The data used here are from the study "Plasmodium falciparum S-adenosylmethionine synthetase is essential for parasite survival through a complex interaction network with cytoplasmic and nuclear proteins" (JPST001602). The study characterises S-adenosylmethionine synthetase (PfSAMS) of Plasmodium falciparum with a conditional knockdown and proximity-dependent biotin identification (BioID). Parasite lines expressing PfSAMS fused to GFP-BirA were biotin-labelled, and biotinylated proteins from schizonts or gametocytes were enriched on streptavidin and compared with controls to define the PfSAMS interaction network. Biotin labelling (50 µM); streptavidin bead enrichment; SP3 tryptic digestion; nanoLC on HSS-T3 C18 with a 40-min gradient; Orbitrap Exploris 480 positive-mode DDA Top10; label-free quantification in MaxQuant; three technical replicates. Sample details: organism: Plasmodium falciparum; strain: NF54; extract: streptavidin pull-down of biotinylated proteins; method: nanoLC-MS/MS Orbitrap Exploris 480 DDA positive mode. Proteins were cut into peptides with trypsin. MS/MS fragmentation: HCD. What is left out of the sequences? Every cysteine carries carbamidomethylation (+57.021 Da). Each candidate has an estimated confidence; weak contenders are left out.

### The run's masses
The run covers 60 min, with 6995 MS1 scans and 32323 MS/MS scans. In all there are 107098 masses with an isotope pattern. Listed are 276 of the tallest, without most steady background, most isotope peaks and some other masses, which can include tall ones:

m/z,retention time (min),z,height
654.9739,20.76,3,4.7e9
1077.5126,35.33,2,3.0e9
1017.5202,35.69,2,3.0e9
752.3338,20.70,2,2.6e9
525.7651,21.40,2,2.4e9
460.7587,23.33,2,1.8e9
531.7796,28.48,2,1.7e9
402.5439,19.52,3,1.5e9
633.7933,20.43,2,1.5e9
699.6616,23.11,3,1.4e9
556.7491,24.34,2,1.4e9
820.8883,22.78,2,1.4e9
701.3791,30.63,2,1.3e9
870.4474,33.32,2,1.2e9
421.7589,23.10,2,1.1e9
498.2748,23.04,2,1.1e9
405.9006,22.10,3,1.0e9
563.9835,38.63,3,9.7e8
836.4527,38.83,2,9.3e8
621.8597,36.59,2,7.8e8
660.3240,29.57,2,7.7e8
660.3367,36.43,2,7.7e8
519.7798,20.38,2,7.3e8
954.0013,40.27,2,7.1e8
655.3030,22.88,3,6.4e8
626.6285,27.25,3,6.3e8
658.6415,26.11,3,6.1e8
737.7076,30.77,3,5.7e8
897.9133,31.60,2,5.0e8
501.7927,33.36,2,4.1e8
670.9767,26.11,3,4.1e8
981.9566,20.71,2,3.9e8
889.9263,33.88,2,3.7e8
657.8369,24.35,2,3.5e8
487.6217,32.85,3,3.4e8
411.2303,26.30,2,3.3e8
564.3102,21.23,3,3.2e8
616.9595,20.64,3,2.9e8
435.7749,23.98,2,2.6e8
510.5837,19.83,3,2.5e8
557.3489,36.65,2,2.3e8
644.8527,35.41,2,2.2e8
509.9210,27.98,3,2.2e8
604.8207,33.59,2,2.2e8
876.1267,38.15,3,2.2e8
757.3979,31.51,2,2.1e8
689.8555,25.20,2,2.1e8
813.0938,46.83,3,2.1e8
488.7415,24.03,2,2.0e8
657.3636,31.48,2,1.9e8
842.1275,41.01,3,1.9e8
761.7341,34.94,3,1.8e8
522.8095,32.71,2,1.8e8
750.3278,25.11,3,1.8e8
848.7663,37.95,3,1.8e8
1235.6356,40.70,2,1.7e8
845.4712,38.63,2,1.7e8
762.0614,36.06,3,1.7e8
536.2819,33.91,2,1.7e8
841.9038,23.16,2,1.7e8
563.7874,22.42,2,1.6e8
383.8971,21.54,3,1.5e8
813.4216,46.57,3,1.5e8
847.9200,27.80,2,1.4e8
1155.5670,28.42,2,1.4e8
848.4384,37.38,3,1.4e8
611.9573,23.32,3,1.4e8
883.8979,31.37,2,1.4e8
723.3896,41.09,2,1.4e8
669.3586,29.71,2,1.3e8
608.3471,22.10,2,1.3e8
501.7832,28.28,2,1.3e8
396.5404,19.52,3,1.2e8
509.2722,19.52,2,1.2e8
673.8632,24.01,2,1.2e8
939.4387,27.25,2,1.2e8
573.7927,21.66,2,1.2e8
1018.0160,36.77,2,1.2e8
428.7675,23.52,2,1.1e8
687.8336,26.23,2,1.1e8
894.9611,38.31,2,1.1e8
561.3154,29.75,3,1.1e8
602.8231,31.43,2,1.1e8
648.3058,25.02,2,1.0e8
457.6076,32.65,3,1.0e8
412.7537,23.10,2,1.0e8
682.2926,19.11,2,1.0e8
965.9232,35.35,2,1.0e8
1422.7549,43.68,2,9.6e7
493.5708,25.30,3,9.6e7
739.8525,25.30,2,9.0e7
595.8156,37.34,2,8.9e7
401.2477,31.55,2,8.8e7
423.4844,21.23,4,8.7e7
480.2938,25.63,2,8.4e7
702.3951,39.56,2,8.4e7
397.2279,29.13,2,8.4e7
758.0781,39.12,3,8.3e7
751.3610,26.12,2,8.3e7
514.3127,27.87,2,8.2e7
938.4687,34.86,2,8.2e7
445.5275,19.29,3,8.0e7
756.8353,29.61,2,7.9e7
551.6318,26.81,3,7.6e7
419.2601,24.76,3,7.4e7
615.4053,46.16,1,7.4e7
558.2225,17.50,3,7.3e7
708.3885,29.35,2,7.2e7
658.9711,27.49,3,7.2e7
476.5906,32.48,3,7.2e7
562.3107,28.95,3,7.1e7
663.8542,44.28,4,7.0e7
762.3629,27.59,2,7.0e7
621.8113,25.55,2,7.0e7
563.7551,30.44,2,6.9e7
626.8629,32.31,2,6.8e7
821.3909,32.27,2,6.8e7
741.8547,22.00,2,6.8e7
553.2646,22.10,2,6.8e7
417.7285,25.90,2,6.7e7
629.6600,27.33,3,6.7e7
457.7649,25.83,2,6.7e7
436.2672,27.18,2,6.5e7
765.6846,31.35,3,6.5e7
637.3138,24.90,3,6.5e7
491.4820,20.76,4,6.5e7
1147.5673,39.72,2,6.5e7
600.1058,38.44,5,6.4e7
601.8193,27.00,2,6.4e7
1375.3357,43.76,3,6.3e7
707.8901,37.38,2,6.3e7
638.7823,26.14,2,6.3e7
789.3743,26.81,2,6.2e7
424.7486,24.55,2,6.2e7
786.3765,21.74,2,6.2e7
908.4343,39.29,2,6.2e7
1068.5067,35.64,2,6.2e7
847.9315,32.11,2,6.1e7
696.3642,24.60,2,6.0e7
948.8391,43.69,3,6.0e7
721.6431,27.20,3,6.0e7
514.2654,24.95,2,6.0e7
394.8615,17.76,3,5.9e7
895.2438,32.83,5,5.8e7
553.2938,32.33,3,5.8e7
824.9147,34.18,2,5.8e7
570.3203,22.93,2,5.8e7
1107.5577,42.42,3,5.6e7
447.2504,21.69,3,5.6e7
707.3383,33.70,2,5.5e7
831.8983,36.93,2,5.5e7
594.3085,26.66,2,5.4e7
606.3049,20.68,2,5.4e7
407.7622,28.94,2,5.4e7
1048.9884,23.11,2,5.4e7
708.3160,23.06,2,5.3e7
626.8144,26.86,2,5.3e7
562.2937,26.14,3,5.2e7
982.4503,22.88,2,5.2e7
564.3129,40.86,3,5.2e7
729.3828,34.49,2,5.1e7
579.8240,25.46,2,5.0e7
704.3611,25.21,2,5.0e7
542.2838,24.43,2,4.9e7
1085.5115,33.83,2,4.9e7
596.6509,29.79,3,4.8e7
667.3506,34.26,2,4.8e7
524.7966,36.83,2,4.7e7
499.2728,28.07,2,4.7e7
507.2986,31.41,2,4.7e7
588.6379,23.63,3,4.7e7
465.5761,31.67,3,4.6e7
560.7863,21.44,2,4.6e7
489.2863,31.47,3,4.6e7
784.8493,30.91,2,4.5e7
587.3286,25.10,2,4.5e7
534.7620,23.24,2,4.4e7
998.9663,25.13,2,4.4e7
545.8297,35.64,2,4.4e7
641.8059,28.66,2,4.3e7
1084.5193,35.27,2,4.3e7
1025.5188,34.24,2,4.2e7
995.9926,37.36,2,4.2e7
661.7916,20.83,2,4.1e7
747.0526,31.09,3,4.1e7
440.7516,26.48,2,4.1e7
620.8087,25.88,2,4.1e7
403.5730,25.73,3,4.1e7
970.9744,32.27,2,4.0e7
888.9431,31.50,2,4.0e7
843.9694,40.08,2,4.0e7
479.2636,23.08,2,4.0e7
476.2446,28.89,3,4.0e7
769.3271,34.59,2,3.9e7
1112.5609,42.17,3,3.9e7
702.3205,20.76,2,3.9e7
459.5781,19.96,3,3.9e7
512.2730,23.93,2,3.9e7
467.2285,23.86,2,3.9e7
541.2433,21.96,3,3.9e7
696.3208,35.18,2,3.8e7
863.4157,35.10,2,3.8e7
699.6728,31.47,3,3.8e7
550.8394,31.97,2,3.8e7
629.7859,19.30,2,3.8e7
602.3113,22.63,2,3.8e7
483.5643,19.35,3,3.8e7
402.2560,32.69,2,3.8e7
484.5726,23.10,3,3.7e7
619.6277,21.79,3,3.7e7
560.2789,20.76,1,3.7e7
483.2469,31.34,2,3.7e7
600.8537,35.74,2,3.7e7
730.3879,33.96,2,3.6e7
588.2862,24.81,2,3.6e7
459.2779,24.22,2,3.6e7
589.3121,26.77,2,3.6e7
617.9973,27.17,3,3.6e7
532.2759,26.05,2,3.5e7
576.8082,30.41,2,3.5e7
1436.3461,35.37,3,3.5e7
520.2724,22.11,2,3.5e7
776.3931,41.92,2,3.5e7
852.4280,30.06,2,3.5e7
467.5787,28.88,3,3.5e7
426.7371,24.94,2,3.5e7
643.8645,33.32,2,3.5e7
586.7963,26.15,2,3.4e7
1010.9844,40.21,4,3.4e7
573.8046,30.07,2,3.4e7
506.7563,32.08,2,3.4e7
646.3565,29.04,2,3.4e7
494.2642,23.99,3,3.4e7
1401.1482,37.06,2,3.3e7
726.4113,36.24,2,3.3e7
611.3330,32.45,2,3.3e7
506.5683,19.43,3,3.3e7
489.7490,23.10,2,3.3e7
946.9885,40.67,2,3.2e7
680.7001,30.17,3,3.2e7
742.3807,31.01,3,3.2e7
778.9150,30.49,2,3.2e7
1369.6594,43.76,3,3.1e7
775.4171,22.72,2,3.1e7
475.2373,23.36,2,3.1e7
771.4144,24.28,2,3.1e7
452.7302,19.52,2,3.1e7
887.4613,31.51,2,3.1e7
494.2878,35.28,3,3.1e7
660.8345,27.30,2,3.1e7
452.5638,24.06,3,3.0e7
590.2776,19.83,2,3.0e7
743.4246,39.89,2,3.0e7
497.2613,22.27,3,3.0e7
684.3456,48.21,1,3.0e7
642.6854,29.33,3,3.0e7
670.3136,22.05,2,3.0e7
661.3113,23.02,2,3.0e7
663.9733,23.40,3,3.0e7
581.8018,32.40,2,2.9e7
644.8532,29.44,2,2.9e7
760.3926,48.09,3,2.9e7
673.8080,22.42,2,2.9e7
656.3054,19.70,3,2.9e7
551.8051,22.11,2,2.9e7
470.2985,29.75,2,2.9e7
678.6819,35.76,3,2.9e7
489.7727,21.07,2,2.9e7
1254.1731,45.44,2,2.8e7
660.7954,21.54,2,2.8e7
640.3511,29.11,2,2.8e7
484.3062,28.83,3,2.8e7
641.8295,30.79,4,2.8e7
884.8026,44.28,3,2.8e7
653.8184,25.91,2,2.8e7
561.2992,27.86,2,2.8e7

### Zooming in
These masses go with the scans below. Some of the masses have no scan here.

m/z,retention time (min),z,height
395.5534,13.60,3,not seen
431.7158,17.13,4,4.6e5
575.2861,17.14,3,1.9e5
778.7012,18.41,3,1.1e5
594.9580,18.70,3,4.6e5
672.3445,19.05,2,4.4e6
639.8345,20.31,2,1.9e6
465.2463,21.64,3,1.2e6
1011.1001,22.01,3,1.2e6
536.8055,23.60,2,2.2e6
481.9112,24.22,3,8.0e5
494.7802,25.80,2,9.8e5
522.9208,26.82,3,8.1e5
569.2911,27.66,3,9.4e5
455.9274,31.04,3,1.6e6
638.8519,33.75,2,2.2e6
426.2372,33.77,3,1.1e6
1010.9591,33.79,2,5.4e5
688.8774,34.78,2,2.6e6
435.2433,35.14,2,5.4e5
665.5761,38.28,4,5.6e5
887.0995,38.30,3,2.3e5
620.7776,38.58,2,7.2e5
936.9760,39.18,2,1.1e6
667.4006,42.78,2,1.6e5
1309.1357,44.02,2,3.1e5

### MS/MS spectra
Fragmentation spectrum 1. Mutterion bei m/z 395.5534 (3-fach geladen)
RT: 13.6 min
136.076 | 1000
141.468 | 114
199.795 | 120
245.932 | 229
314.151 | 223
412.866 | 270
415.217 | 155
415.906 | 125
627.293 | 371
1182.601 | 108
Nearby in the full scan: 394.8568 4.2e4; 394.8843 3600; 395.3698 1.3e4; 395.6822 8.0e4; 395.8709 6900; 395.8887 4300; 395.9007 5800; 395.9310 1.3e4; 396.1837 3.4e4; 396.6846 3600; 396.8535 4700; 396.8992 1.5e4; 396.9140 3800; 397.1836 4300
Assigned peaks: no ion series assigned
Candidate sequences: unknown

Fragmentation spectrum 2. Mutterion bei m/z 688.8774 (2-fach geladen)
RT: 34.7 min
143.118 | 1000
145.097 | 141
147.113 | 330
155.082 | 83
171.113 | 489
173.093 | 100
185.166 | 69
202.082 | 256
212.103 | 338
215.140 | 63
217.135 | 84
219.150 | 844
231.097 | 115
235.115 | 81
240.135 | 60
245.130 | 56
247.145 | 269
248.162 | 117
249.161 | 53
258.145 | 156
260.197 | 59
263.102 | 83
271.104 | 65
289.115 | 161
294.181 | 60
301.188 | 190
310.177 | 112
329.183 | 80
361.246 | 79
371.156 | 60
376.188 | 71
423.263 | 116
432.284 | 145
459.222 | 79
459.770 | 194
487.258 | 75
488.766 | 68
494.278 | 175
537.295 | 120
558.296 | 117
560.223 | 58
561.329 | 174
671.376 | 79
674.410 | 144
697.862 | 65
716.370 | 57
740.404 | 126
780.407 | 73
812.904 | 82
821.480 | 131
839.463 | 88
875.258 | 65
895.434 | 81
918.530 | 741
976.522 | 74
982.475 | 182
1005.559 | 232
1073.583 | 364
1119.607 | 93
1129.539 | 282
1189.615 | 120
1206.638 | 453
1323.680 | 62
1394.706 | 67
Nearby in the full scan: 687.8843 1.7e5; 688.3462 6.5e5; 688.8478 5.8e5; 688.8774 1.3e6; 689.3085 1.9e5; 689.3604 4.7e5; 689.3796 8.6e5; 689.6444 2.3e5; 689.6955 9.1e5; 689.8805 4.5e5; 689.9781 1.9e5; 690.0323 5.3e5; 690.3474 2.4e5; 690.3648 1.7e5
Assigned peaks: a2 143.12; y8 918.53; b2 171.11; y11 1206.64; y1 147.11; internal SN 202.08; y9 1005.56; y8(2+) 459.77; y9-18(2+) 494.28; y5 561.33; internal SNS 289.12; b3 258.15; y4 432.28; y6 674.41; y7 821.48; y11-17 1189.62; y2 248.16; internal PFLEA 558.30; y10 1119.61; internal PF-28 217.14; internal PFLEAL 671.38; b5 459.22; y3 361.25; internal PFLE 487.26; internal SNS-18 271.10; internal LT 215.14; b3-18 240.14; internal PF 245.13
Candidate sequences:
1) AVSNSPFLEALTK (confidence 99%)

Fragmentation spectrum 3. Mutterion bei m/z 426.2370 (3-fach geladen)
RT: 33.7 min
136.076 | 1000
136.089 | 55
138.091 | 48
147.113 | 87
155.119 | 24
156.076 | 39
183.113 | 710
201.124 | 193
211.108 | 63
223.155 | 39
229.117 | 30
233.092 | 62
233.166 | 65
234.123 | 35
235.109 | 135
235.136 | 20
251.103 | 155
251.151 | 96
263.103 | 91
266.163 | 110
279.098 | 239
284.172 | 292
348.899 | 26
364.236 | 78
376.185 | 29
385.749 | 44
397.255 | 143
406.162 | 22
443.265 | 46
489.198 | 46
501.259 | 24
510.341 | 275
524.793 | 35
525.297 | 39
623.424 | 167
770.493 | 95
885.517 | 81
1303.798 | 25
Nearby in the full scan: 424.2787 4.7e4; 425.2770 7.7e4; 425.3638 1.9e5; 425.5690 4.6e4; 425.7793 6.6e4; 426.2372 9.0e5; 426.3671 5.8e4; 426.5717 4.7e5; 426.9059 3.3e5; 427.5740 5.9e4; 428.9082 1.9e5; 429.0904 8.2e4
Assigned peaks: immonium Y 136.08; y2 284.17; y4 510.34; internal YD 279.10; a2 201.12; y5 623.42; internal YD-28 251.10; y3 397.26; internal DF-28 235.11; y2-18 266.16; internal LH 251.15; y6 770.49; internal DF 263.10; y1 147.11; y7 885.52; internal LLH 364.24; b2-18 211.11; b4-18 489.20; y7(2+) 443.27; y6(2+) 385.75; y8(2+) M+1 525.30; internal LH-28 223.16; y8(2+) 524.79; b2 229.12; internal DFI 376.19
Candidate sequences:
1) EVYDFILLHK (confidence 99%)

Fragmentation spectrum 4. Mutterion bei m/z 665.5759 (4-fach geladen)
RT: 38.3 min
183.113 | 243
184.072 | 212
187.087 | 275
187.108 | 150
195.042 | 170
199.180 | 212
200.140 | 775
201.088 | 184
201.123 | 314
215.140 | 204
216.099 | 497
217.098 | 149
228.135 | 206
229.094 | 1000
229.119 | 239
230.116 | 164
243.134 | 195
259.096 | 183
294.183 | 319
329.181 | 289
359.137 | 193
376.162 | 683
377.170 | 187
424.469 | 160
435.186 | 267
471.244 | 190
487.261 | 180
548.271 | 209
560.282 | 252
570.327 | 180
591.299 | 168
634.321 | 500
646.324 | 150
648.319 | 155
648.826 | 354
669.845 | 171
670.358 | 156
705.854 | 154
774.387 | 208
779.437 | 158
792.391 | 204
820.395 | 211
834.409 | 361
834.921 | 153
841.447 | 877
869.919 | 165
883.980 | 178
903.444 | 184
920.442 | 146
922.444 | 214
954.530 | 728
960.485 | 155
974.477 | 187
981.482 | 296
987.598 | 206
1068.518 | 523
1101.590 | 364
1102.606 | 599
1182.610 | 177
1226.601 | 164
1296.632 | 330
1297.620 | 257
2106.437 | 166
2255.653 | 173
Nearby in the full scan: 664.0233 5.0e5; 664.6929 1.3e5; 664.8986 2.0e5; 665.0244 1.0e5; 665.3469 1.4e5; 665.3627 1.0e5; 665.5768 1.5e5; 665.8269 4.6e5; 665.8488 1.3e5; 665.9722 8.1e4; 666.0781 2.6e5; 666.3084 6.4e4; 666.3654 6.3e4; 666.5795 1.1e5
Assigned peaks: b2 200.14; y9 1068.52; b6 634.32; y14(2+) 834.41; y11(2+) 648.83; y11 1296.63; y8 981.48; b3 329.18; internal EASF 435.19; b2-17 183.11; b7 820.40; internal EIDL 471.24; b9-18 974.48; b8-18 903.44; y10(2+) 591.30; y15(2+) 869.92; y6 779.44; y16(2+) 920.44
Candidate sequences:
1) KAEASFWTAEEIDLSSDLKDFEK (confidence 98%)
Likely co-fragmented peptide: NNFLGDVYIFK, 2+, precursor 665.35. Ions: b2 229.09; y2 294.18; b3 376.16; y4 570.33; y7 841.45; y8 954.53; y9 1101.59

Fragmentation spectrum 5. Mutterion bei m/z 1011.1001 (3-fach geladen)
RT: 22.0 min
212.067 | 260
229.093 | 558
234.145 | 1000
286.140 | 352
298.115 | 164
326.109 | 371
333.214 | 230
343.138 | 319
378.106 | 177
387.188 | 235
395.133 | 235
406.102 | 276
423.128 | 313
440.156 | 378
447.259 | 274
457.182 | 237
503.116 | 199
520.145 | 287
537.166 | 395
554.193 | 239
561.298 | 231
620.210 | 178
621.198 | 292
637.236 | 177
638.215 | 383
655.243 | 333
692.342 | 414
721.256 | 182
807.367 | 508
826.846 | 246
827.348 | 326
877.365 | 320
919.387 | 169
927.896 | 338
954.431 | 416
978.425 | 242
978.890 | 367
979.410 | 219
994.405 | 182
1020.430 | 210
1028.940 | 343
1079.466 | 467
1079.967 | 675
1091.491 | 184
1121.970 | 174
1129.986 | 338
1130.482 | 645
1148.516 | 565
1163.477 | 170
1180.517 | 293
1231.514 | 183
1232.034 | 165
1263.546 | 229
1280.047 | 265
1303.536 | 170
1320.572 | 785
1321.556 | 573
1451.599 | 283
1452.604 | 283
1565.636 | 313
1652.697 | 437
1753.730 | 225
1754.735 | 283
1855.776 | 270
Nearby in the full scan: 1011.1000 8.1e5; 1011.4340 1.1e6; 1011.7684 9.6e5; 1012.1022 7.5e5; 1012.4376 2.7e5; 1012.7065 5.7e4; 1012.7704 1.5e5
Assigned peaks: y2 234.15; y12 1320.57; y20(2+) M+1 1079.97; y10-18 1130.48; y10 1148.52; b3 229.09; y7 807.37; y20(2+) 1079.47; y15 1652.70; y8 954.43; y6 692.34; b5-17 440.16; b4-17 326.11; y19(2+) 1028.94; y21(2+) 1129.99; y17(2+) 927.90; b7-17 655.24; y15(2+) M+1 827.35; y16(2+) 877.37; b4 343.14; y14 1565.64; y22(2+) 1180.52; y13 M+1 1452.60; y13 1451.60; y16 M+1 1754.74; y4 447.26; b3-17 212.07; y15(2+) 826.85; y18(2+) 978.43; b6-17 554.19; b5 457.18; y5 561.30; y3 333.21; y11 1263.55; y16 1753.73; y19-17(2+) 1020.43; y9 1091.49; y12-17 1303.54; y17-17(2+) 919.39
Candidate sequences:
1) GGNNNNTTTTTTTTSNMGDGHFDMNNVSK (confidence 99%)

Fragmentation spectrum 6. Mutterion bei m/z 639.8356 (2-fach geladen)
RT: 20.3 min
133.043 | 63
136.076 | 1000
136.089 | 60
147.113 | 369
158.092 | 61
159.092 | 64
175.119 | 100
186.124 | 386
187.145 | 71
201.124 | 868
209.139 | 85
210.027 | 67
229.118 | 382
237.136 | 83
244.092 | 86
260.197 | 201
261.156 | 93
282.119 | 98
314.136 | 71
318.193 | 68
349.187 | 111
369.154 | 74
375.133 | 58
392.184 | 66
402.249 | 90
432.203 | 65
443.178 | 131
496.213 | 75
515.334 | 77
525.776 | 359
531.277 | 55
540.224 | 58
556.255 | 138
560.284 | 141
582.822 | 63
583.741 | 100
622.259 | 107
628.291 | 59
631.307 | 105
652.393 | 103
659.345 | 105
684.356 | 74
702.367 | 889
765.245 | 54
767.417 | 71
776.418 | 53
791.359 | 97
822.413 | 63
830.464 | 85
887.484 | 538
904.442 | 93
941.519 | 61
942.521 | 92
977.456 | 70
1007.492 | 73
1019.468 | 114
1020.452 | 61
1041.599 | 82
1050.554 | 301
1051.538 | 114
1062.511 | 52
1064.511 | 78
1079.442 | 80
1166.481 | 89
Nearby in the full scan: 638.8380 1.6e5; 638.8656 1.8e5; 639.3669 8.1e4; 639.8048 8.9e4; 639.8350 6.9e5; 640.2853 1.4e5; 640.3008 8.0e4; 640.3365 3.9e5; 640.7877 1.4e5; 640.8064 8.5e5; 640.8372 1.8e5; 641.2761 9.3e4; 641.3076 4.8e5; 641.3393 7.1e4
Assigned peaks: immonium Y 136.08; y6 702.37; a2 201.12; y8 887.48; internal GK 186.12; b2 229.12; y1 147.11; y9(2+) 525.78; y9 1050.55; y2 260.20; internal PSEE 443.18; b9 1019.47; internal YGK 349.19; y7 830.46; y6-18 684.36; internal PSE 314.14; b3 392.18
Candidate sequences:
1) DLYGKPSEELK (confidence 99%)

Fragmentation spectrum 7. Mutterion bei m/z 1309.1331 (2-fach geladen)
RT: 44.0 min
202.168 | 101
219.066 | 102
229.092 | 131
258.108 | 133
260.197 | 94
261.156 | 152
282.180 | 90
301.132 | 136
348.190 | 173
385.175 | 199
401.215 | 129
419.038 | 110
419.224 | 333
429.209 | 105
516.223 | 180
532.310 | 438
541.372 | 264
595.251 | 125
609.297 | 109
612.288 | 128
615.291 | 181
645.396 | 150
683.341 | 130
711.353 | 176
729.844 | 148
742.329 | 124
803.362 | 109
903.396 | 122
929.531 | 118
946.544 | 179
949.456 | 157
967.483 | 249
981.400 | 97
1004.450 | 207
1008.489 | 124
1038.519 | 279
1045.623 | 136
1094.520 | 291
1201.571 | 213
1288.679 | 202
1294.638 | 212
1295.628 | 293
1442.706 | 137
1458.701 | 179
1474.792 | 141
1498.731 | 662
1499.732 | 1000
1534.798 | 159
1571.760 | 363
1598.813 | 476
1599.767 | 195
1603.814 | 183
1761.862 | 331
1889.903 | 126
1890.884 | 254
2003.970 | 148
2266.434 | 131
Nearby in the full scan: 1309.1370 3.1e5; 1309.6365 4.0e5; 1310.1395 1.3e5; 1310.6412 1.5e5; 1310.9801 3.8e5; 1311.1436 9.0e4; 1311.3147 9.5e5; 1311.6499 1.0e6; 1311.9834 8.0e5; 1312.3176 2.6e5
Assigned peaks: y14 M+1 1499.73; y14 1498.73; y5 532.31; y4 419.22; y10 1094.52; y12 1294.64; b5 615.29; internal TNNW 516.22; b6-17 711.35; y3 348.19; y2 261.16; y6 645.40; y4-18 401.22; y17 1889.90; b4 429.21
Candidate sequences:
1) VTNNWLEYVGFTVSCSDIIASNK (confidence 99%)

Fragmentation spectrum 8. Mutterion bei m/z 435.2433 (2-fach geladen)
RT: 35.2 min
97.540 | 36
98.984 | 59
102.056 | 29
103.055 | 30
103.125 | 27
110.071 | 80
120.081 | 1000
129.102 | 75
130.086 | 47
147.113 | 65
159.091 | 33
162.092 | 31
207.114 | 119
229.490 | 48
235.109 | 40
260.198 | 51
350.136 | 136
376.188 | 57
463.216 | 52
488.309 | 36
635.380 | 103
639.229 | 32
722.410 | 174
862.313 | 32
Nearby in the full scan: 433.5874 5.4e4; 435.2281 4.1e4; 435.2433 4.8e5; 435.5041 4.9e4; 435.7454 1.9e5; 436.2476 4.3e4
Assigned peaks: immonium F 120.08; y6 722.41; internal SFD 350.14; a2 207.11; y5 635.38; y1-18 129.10; y1 147.11; internal FDL 376.19; y2 260.20; y1-17 130.09; b2 235.11; y4 488.31
Candidate sequences:
1) FSFDLIK (confidence 90%)

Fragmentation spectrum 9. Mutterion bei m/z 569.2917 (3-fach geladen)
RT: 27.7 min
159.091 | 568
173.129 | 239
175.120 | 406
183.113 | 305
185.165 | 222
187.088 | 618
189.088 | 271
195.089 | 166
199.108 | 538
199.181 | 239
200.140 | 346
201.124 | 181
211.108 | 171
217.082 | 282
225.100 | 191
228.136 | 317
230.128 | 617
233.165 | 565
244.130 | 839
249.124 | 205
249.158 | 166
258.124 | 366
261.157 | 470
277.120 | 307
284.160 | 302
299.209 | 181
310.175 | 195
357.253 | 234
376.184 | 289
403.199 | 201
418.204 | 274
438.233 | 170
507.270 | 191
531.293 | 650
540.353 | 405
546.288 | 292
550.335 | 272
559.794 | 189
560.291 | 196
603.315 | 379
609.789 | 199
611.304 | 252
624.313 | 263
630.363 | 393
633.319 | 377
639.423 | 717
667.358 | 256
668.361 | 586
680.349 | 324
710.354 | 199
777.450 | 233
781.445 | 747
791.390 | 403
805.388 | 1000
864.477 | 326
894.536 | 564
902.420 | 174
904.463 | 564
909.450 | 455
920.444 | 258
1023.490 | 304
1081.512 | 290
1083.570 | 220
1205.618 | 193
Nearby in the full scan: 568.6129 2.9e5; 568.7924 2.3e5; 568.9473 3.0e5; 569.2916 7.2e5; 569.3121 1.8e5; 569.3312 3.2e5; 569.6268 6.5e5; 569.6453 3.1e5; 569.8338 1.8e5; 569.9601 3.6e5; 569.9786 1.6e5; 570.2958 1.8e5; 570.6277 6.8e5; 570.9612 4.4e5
Assigned peaks: y6 781.45; y1 175.12; y10(2+) 603.32; a2 200.14; b2 228.14; b9 1081.51; b10(2+) 609.79; y10 1205.62; b2-17 211.11
Candidate sequences:
1) NLLCGFYGRHAELR (confidence 90%)

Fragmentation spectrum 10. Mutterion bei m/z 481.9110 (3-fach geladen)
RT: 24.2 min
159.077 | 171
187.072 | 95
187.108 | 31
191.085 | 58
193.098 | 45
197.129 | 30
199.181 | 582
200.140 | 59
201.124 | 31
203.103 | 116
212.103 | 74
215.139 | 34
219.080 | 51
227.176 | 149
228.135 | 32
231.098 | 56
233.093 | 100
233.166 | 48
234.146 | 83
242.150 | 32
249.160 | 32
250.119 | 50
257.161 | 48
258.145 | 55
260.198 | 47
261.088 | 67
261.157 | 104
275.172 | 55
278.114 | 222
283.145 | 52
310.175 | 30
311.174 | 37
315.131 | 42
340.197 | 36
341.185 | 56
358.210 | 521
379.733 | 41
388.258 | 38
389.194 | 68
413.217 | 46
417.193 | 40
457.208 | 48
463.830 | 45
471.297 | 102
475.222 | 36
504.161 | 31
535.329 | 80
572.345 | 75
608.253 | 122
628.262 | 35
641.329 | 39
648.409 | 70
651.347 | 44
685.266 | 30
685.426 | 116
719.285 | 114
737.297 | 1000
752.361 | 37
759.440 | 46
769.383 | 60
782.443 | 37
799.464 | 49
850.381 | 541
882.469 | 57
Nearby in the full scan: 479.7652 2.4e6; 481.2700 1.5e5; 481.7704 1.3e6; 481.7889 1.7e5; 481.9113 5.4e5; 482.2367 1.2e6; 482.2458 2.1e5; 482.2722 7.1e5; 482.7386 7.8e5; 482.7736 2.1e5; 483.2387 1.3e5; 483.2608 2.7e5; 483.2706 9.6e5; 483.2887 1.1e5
Assigned peaks: a2 203.10; y6 769.38; y7 882.47; b2 231.10; y2-18 258.15; y3 413.22; y5 641.33; y6-17 752.36
Candidate sequences:
1) TESMIIQDIHEK (confidence 90%)
Likely co-fragmented peptide: DAQIFIQK, 2+, precursor 481.77. Ions: b2 187.07; y2 275.17; b3 315.13; y3 388.26; y4 535.33; y5 648.41

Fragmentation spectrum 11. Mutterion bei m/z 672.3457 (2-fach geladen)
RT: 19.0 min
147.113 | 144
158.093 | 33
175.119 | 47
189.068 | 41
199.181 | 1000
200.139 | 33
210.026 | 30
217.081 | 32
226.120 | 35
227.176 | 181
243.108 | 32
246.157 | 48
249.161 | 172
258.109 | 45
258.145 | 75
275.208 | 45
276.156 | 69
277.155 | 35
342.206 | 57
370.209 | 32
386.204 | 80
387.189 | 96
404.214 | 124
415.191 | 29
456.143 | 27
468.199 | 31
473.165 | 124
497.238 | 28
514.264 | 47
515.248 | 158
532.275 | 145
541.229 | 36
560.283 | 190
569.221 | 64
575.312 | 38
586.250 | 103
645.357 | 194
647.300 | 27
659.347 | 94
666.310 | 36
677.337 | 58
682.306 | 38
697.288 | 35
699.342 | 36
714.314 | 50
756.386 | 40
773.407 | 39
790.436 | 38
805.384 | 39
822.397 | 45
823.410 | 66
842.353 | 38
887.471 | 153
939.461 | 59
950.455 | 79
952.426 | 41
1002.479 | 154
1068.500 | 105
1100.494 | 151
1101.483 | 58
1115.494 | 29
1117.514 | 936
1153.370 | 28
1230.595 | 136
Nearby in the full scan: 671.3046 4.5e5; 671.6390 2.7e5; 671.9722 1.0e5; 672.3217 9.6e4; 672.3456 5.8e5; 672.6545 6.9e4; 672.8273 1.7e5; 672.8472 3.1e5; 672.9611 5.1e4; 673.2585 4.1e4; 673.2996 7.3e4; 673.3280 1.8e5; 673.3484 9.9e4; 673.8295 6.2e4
Assigned peaks: a2 199.18; y9 1117.51; y5 645.36; b2 227.18; y4-17 515.25; y8 1002.48; y9-17 1100.49; y4 532.28; y1 147.11; y10 1230.60; y3 404.21; internal DDNQ 473.17; y3-17 387.19; y3-18 386.20; y2-18 258.15; y2 276.16; b3 342.21; y4-18 514.26; internal QE 258.11; y6-17 756.39; y6 773.41; b6-17 682.31; internal QLQ 370.21; internal NQ 243.11
Candidate sequences:
1) IIDDNQLQQEK (confidence 99%)

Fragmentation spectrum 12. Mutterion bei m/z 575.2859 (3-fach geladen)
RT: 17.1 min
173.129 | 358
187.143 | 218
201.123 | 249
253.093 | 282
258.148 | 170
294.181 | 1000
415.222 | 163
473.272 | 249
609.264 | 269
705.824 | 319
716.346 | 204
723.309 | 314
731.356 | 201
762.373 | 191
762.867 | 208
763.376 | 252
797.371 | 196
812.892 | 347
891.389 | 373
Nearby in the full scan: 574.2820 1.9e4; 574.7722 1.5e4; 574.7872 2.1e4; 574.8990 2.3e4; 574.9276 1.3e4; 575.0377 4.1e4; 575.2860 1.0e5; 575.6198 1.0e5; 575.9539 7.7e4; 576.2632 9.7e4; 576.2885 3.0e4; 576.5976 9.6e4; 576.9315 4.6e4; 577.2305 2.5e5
Assigned peaks: y2 294.18; a2 173.13; y13(2+) 812.89; y11(2+) 705.82; b2 201.12; y12(2+) 762.37; internal EK 258.15
Candidate sequences:
1) VTLNKDEKEEEDFK (confidence 90%)
Likely co-fragmented peptide: DHIENNICEEPTQK, 3+, precursor 576.26. Ions: b2 253.09; y4 473.27; b5 609.26; b6 723.31; y6 731.36; y7 891.39

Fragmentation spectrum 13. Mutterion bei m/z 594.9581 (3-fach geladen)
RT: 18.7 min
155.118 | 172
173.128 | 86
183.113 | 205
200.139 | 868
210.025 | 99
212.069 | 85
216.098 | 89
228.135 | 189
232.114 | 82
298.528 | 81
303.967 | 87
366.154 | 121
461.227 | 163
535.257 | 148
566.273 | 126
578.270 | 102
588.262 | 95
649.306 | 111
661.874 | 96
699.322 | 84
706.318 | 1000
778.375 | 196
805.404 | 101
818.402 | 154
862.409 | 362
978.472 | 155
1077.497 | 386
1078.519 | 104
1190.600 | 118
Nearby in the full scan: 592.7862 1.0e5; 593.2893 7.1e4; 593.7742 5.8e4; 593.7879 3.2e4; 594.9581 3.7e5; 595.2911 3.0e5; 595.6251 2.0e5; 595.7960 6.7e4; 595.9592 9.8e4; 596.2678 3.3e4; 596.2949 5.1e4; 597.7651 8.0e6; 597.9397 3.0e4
Assigned peaks: y6 706.32; a2 200.14; y10 1077.50; y8 862.41; y14(2+) 778.38; b2 228.14; b8(2+) 461.23; b9 978.47; y4 535.26; internal NNH 366.15; y11 1190.60; y5 649.31; internal SQ 216.10
Candidate sequences:
1) NLNNHLSQGVGNECVK (confidence 99%)

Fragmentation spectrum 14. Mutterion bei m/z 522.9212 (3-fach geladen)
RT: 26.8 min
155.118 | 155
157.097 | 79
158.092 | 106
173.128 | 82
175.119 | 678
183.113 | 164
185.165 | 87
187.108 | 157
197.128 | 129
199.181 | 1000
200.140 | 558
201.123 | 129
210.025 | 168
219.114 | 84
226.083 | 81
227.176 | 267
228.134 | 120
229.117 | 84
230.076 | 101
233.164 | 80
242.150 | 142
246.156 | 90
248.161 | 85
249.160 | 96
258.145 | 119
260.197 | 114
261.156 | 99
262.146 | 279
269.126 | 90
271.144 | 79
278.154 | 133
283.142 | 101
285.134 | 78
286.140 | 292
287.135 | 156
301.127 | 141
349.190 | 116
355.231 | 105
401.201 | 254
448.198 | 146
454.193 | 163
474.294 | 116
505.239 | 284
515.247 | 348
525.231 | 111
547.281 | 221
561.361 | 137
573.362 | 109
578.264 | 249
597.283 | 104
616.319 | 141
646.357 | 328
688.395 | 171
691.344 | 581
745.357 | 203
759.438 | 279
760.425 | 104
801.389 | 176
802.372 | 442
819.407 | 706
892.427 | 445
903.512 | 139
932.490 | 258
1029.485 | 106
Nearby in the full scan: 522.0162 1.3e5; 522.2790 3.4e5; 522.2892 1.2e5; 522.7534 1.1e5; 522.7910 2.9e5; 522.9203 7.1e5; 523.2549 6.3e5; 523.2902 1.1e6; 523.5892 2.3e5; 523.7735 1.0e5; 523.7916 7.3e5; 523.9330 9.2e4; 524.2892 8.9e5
Assigned peaks: y1 175.12; a2 200.14; y7 892.43; y8(2+) 515.25; y6 745.36; internal FYH 448.20; y5 616.32; b2 228.13; y1-17 158.09; y8 1029.49
Candidate sequences:
1) NLFYHFENNNVR (confidence 99%)

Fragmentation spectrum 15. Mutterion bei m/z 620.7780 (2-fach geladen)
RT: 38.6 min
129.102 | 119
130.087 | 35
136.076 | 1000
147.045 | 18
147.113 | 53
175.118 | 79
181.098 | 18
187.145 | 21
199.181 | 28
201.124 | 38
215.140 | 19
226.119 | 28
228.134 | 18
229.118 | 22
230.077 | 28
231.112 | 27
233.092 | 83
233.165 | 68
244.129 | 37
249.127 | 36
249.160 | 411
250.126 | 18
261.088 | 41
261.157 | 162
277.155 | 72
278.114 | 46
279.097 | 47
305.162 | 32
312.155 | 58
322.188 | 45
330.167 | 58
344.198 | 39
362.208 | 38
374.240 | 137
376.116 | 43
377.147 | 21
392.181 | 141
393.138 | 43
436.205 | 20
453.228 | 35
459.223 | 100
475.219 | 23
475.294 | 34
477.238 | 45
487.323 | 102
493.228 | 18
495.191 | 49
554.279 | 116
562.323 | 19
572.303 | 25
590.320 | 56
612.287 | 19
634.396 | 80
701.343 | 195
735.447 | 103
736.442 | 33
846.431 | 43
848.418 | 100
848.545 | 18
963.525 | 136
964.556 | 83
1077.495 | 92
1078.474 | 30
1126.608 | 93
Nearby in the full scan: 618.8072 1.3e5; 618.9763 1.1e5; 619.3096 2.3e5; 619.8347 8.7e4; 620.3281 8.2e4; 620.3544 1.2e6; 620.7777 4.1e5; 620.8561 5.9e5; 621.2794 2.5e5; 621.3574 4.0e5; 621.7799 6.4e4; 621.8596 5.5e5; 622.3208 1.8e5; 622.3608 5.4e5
Assigned peaks: immonium Y 136.08; y5 701.34; y4 554.28; y6 848.42; y8 1077.50; y1 175.12; b2 278.11; y2 322.19; b3 393.14; b3-17 376.12; b2-17 261.09; y3 453.23; y2-17 305.16; internal NDF 377.15; y3-17 436.21
Candidate sequences:
1) YNDFFTMFR (confidence 99%)

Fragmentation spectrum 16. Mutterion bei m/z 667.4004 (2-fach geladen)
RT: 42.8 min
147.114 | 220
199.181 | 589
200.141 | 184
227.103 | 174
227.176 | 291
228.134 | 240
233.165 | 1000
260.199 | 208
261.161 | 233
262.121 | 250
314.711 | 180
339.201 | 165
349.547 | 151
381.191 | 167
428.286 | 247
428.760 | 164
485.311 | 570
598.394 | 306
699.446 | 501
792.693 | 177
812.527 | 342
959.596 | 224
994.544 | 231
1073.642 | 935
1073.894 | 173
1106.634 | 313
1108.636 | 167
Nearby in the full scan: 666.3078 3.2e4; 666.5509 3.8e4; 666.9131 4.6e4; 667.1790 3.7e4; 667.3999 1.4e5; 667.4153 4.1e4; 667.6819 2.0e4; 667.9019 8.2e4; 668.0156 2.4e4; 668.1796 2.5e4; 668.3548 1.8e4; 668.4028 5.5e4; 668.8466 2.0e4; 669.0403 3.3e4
Assigned peaks: a2 233.17; y11 1073.64; y5 485.31; y7 699.45; y8 812.53; y6 598.39; internal FGG 262.12; y4 428.29; b2 261.16; y9 959.60; y1 147.11; y2 260.20
Candidate sequences:
1) LFGGFLTIGPALK (confidence 99%)

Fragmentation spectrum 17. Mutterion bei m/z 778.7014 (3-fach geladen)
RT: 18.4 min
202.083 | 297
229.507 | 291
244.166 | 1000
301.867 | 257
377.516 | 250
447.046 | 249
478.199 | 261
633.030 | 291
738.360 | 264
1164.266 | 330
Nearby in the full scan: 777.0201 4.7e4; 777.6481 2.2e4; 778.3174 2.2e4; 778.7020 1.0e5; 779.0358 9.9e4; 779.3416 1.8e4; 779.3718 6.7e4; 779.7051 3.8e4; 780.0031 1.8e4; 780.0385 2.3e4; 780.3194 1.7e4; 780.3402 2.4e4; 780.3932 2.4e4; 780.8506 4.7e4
Assigned peaks: y2 244.17; b2 202.08; y14(2+) 738.36
Candidate sequences:
1) NSNNNDTVGNSSSTEDINKVPK (confidence 60%)
2) anything else (confidence 40%)

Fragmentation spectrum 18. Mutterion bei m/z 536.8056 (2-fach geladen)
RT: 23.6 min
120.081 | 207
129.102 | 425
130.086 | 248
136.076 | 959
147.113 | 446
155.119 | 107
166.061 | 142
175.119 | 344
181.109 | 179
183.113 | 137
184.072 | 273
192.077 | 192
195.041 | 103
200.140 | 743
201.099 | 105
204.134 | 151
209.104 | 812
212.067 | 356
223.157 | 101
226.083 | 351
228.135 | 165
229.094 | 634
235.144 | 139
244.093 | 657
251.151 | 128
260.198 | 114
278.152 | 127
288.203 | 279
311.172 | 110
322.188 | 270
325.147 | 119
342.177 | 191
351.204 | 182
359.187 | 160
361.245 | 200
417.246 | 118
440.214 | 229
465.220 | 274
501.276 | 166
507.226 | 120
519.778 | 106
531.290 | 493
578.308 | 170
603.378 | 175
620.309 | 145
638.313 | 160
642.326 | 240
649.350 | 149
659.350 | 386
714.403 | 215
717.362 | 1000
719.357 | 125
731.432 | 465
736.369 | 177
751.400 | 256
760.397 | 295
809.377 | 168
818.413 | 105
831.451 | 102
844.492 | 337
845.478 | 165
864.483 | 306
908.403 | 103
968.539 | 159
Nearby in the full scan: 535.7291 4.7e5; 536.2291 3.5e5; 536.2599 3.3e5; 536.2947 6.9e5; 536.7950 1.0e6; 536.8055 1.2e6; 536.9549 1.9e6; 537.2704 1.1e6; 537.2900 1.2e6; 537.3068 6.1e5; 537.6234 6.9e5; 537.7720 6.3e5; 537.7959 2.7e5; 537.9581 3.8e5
Assigned peaks: b2 229.09; y6 731.43; y1 147.11; y1-18 129.10; b2-17 212.07; y1-17 130.09; y6-17 714.40; y3 361.25; b3 342.18; y5 603.38; y2 260.20; a2 201.10
Candidate sequences:
1) NNIQEITIK (confidence 99%)
Likely co-fragmented peptide: NNVHIASLTQNEIR, 3+, precursor 536.96. Ions: y1 175.12; y2 288.20; y3 417.25; b4 465.22; y4 531.29; b5 578.31; y5 659.35; y6 760.40

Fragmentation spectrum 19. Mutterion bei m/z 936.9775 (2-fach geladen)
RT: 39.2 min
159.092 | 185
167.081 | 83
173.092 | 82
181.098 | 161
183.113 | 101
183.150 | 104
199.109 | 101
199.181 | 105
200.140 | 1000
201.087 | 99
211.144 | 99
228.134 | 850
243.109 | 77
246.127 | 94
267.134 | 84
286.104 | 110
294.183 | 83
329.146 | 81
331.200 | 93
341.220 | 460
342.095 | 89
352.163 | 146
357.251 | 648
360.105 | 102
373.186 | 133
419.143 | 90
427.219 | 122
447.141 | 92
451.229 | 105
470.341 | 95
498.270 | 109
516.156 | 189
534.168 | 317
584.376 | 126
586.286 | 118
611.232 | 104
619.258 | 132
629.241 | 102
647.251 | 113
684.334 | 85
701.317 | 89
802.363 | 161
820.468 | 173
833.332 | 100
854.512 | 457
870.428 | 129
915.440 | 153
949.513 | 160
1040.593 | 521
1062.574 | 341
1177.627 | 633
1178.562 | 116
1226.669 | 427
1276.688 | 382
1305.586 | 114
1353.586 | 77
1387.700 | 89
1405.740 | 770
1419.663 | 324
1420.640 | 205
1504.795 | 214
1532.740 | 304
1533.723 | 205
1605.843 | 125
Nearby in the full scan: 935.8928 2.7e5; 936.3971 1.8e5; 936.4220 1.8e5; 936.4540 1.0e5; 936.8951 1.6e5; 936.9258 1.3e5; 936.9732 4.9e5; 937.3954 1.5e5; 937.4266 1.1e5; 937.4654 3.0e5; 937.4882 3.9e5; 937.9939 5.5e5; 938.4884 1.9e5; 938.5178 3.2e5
Assigned peaks: a2 200.14; b2 228.13; b3 341.22; y11 1419.66; y12 1532.74; y6 802.36; y7 915.44; y4 586.29; y10 1305.59; y5 701.32; y2 294.18
Candidate sequences:
1) NIIINQDFLTDEYFK (confidence 99%)

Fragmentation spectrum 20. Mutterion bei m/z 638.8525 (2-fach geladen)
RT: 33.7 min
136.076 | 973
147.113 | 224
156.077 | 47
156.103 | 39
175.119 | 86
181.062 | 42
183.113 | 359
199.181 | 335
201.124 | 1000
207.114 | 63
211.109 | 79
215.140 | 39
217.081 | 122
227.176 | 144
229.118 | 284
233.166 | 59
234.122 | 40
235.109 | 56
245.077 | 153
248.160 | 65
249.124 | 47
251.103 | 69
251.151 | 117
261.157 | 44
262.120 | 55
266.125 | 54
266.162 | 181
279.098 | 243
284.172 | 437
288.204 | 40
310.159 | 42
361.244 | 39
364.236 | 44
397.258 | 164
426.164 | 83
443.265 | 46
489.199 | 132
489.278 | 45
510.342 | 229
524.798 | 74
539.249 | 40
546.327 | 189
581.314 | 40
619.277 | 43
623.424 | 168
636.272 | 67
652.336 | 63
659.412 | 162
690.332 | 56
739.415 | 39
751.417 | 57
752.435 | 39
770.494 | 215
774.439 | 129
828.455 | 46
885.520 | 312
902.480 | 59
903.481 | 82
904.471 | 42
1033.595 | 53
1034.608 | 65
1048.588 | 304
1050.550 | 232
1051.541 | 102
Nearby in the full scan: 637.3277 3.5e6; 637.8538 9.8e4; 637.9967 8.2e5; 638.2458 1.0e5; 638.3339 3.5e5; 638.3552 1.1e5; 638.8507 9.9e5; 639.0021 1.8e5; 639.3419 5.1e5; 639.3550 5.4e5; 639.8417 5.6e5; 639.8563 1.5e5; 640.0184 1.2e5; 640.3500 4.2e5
The same neutral mass as scan 3, in a different charge state and at about the same time. Recurring here: scan 3's y2, y3, y4, y5, y6, y7, y7(2+) and y8(2+).
Assigned peaks: a2 201.12; immonium Y 136.08; y2 284.17; y7 885.52; y8 1048.59; b2 229.12; internal YD 279.10; y4 510.34; y1 147.11; y6 770.49; y2-18 266.16; y5 623.42; y3 397.26; b4-18 489.20; internal LH 251.15; internal YDF 426.16; b2-18 211.11; y8(2+) 524.80; internal YD-28 251.10; b5-18 636.27; y7(2+) 443.27; internal LLH 364.24; internal YDFI 539.25
Candidate sequences:
1) EVYDFILLHK (confidence 99%)
Likely co-fragmented peptide: IIFEANDILTK, 2+, precursor 638.86. Ions: b2 227.18; y2 248.16; y3 361.24; y7 774.44; y8 903.48; y9 1050.55

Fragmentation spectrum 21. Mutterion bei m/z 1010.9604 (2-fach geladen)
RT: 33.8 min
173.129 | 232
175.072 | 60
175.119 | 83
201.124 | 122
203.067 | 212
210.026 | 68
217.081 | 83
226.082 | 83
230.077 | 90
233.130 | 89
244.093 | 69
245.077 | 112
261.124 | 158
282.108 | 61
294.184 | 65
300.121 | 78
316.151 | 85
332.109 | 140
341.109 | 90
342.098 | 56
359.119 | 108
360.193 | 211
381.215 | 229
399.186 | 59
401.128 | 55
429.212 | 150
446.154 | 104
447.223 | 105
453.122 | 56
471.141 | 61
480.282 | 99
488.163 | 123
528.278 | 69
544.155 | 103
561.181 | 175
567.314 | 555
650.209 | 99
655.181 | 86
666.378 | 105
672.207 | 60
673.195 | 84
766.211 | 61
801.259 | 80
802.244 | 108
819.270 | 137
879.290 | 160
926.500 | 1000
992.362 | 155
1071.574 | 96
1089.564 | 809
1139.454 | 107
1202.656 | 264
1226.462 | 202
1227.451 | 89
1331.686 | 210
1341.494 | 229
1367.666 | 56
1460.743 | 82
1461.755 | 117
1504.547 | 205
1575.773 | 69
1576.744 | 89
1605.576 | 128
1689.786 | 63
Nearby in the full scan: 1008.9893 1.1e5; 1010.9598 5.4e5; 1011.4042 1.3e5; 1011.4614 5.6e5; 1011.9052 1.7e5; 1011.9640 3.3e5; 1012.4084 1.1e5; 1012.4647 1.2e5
Assigned peaks: y8 926.50; y9 1089.56; y5 567.31; y10 1202.66; y3 381.22; b2 203.07; internal PYV 360.19; y11 1331.69; b5 561.18; internal YP 261.12; b3 332.11; b7 819.27; internal ENDE 488.16; y12 M+1 1461.76; internal DE 245.08; internal DEN 359.12; b7-17 802.24; internal PYVS 447.22; y6 666.38; b4 446.15; b5-17 544.16; y4 480.28; internal DEN-18 341.11; internal ND 230.08; internal YP-28 233.13; b6-17 673.20; internal EN-18 226.08; internal DE-28 217.08; y12 1460.74; b7-18 801.26; y13 1575.77; internal EN 244.09; y2 294.18; y14 1689.79; a2 175.07; b6-18 672.21
Candidate sequences:
1) SDENDEEIYPYVSVSFK (confidence 99%)

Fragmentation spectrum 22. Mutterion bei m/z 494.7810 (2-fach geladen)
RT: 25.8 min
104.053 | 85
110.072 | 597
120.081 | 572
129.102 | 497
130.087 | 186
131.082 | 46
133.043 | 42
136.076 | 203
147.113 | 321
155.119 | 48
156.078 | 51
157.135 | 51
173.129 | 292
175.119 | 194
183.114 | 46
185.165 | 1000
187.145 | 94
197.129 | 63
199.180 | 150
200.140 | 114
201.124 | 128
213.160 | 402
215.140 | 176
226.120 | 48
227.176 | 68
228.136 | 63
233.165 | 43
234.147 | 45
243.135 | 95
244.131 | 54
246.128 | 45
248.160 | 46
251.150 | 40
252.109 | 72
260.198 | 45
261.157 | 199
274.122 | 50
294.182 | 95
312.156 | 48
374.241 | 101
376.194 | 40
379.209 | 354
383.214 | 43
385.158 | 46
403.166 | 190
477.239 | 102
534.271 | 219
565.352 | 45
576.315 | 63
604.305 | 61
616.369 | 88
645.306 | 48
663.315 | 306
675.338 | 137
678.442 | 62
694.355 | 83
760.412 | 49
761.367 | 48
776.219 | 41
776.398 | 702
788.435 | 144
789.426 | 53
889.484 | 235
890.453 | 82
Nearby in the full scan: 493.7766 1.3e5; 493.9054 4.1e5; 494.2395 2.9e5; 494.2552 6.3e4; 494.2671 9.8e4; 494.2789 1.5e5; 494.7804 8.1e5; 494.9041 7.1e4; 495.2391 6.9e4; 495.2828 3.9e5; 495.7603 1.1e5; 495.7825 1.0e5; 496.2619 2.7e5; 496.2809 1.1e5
Assigned peaks: a2 185.17; y6 776.40; y1-18 129.10; b2 213.16; y1 147.11; y5 663.32; y7 889.48; y4 534.27; y2 261.16; internal LEC 403.17; y1-17 130.09; y3 374.24; y2-17 244.13; y5-18 645.31; internal LEC-18 385.16; immonium C(cam) 133.04
Candidate sequences:
1) VLLECLNK (confidence 99%)

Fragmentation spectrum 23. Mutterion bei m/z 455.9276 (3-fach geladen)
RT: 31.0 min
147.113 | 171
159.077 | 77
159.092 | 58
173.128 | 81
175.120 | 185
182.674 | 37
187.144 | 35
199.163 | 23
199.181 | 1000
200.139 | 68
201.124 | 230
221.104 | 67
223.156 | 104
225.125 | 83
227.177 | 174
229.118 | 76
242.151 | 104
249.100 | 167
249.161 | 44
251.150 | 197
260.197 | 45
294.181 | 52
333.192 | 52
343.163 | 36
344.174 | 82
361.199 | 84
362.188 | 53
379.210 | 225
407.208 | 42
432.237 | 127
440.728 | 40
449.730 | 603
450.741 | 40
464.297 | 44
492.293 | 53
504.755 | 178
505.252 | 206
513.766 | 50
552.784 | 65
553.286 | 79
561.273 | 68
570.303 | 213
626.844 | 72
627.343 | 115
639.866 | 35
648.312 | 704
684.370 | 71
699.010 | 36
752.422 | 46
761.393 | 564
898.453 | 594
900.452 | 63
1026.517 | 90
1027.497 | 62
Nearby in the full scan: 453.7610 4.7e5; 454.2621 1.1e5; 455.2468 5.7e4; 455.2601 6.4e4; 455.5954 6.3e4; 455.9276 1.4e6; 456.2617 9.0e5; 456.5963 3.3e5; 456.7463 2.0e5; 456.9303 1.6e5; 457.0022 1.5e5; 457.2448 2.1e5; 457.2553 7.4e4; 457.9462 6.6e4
Assigned peaks: a2 199.18; y5 648.31; y7(2+) 449.73; y7 898.45; y6 761.39; internal LS 201.12; internal LQH 379.21; y9(2+) 570.30; y8-17(2+) 505.25; internal HL 251.15; y1 175.12; y8-18(2+) 504.76; b2 227.18; y3 432.24; internal HL-28 223.16; internal LQ 242.15; y8 1026.52; y2 361.20; y2-17 344.17; internal LS-28 173.13; y10(2+) 626.84; y4 561.27; immonium W 159.09; internal ILQH 492.29; y8(2+) 513.77; y7-18(2+) 440.73
Candidate sequences:
1) LILQHLSEAWR (confidence 99%)

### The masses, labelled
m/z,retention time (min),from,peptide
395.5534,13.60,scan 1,unknown
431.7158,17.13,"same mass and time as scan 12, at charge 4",VTLNKDEKEEEDFK
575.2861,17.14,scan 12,VTLNKDEKEEEDFK
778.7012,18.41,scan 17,NSNNNDTVGNSSSTEDINKVPK (uncertain)
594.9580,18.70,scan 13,NLNNHLSQGVGNECVK
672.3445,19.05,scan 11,IIDDNQLQQEK
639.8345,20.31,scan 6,DLYGKPSEELK
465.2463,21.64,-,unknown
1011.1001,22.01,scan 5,GGNNNNTTTTTTTTSNMGDGHFDMNNVSK
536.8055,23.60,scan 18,NNIQEITIK
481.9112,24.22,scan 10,TESMIIQDIHEK
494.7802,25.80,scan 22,VLLECLNK
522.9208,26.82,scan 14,NLFYHFENNNVR
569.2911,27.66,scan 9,NLLCGFYGRHAELR
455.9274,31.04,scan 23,LILQHLSEAWR
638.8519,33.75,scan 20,EVYDFILLHK
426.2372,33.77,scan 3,EVYDFILLHK
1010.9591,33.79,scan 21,SDENDEEIYPYVSVSFK
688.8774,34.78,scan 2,AVSNSPFLEALTK
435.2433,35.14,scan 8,FSFDLIK
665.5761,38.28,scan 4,KAEASFWTAEEIDLSSDLKDFEK
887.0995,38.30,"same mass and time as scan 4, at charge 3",KAEASFWTAEEIDLSSDLKDFEK
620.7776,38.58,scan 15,YNDFFTMFR
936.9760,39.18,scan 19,NIIINQDFLTDEYFK
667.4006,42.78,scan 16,LFGGFLTIGPALK
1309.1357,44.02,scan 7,VTNNWLEYVGFTVSCSDIIASNK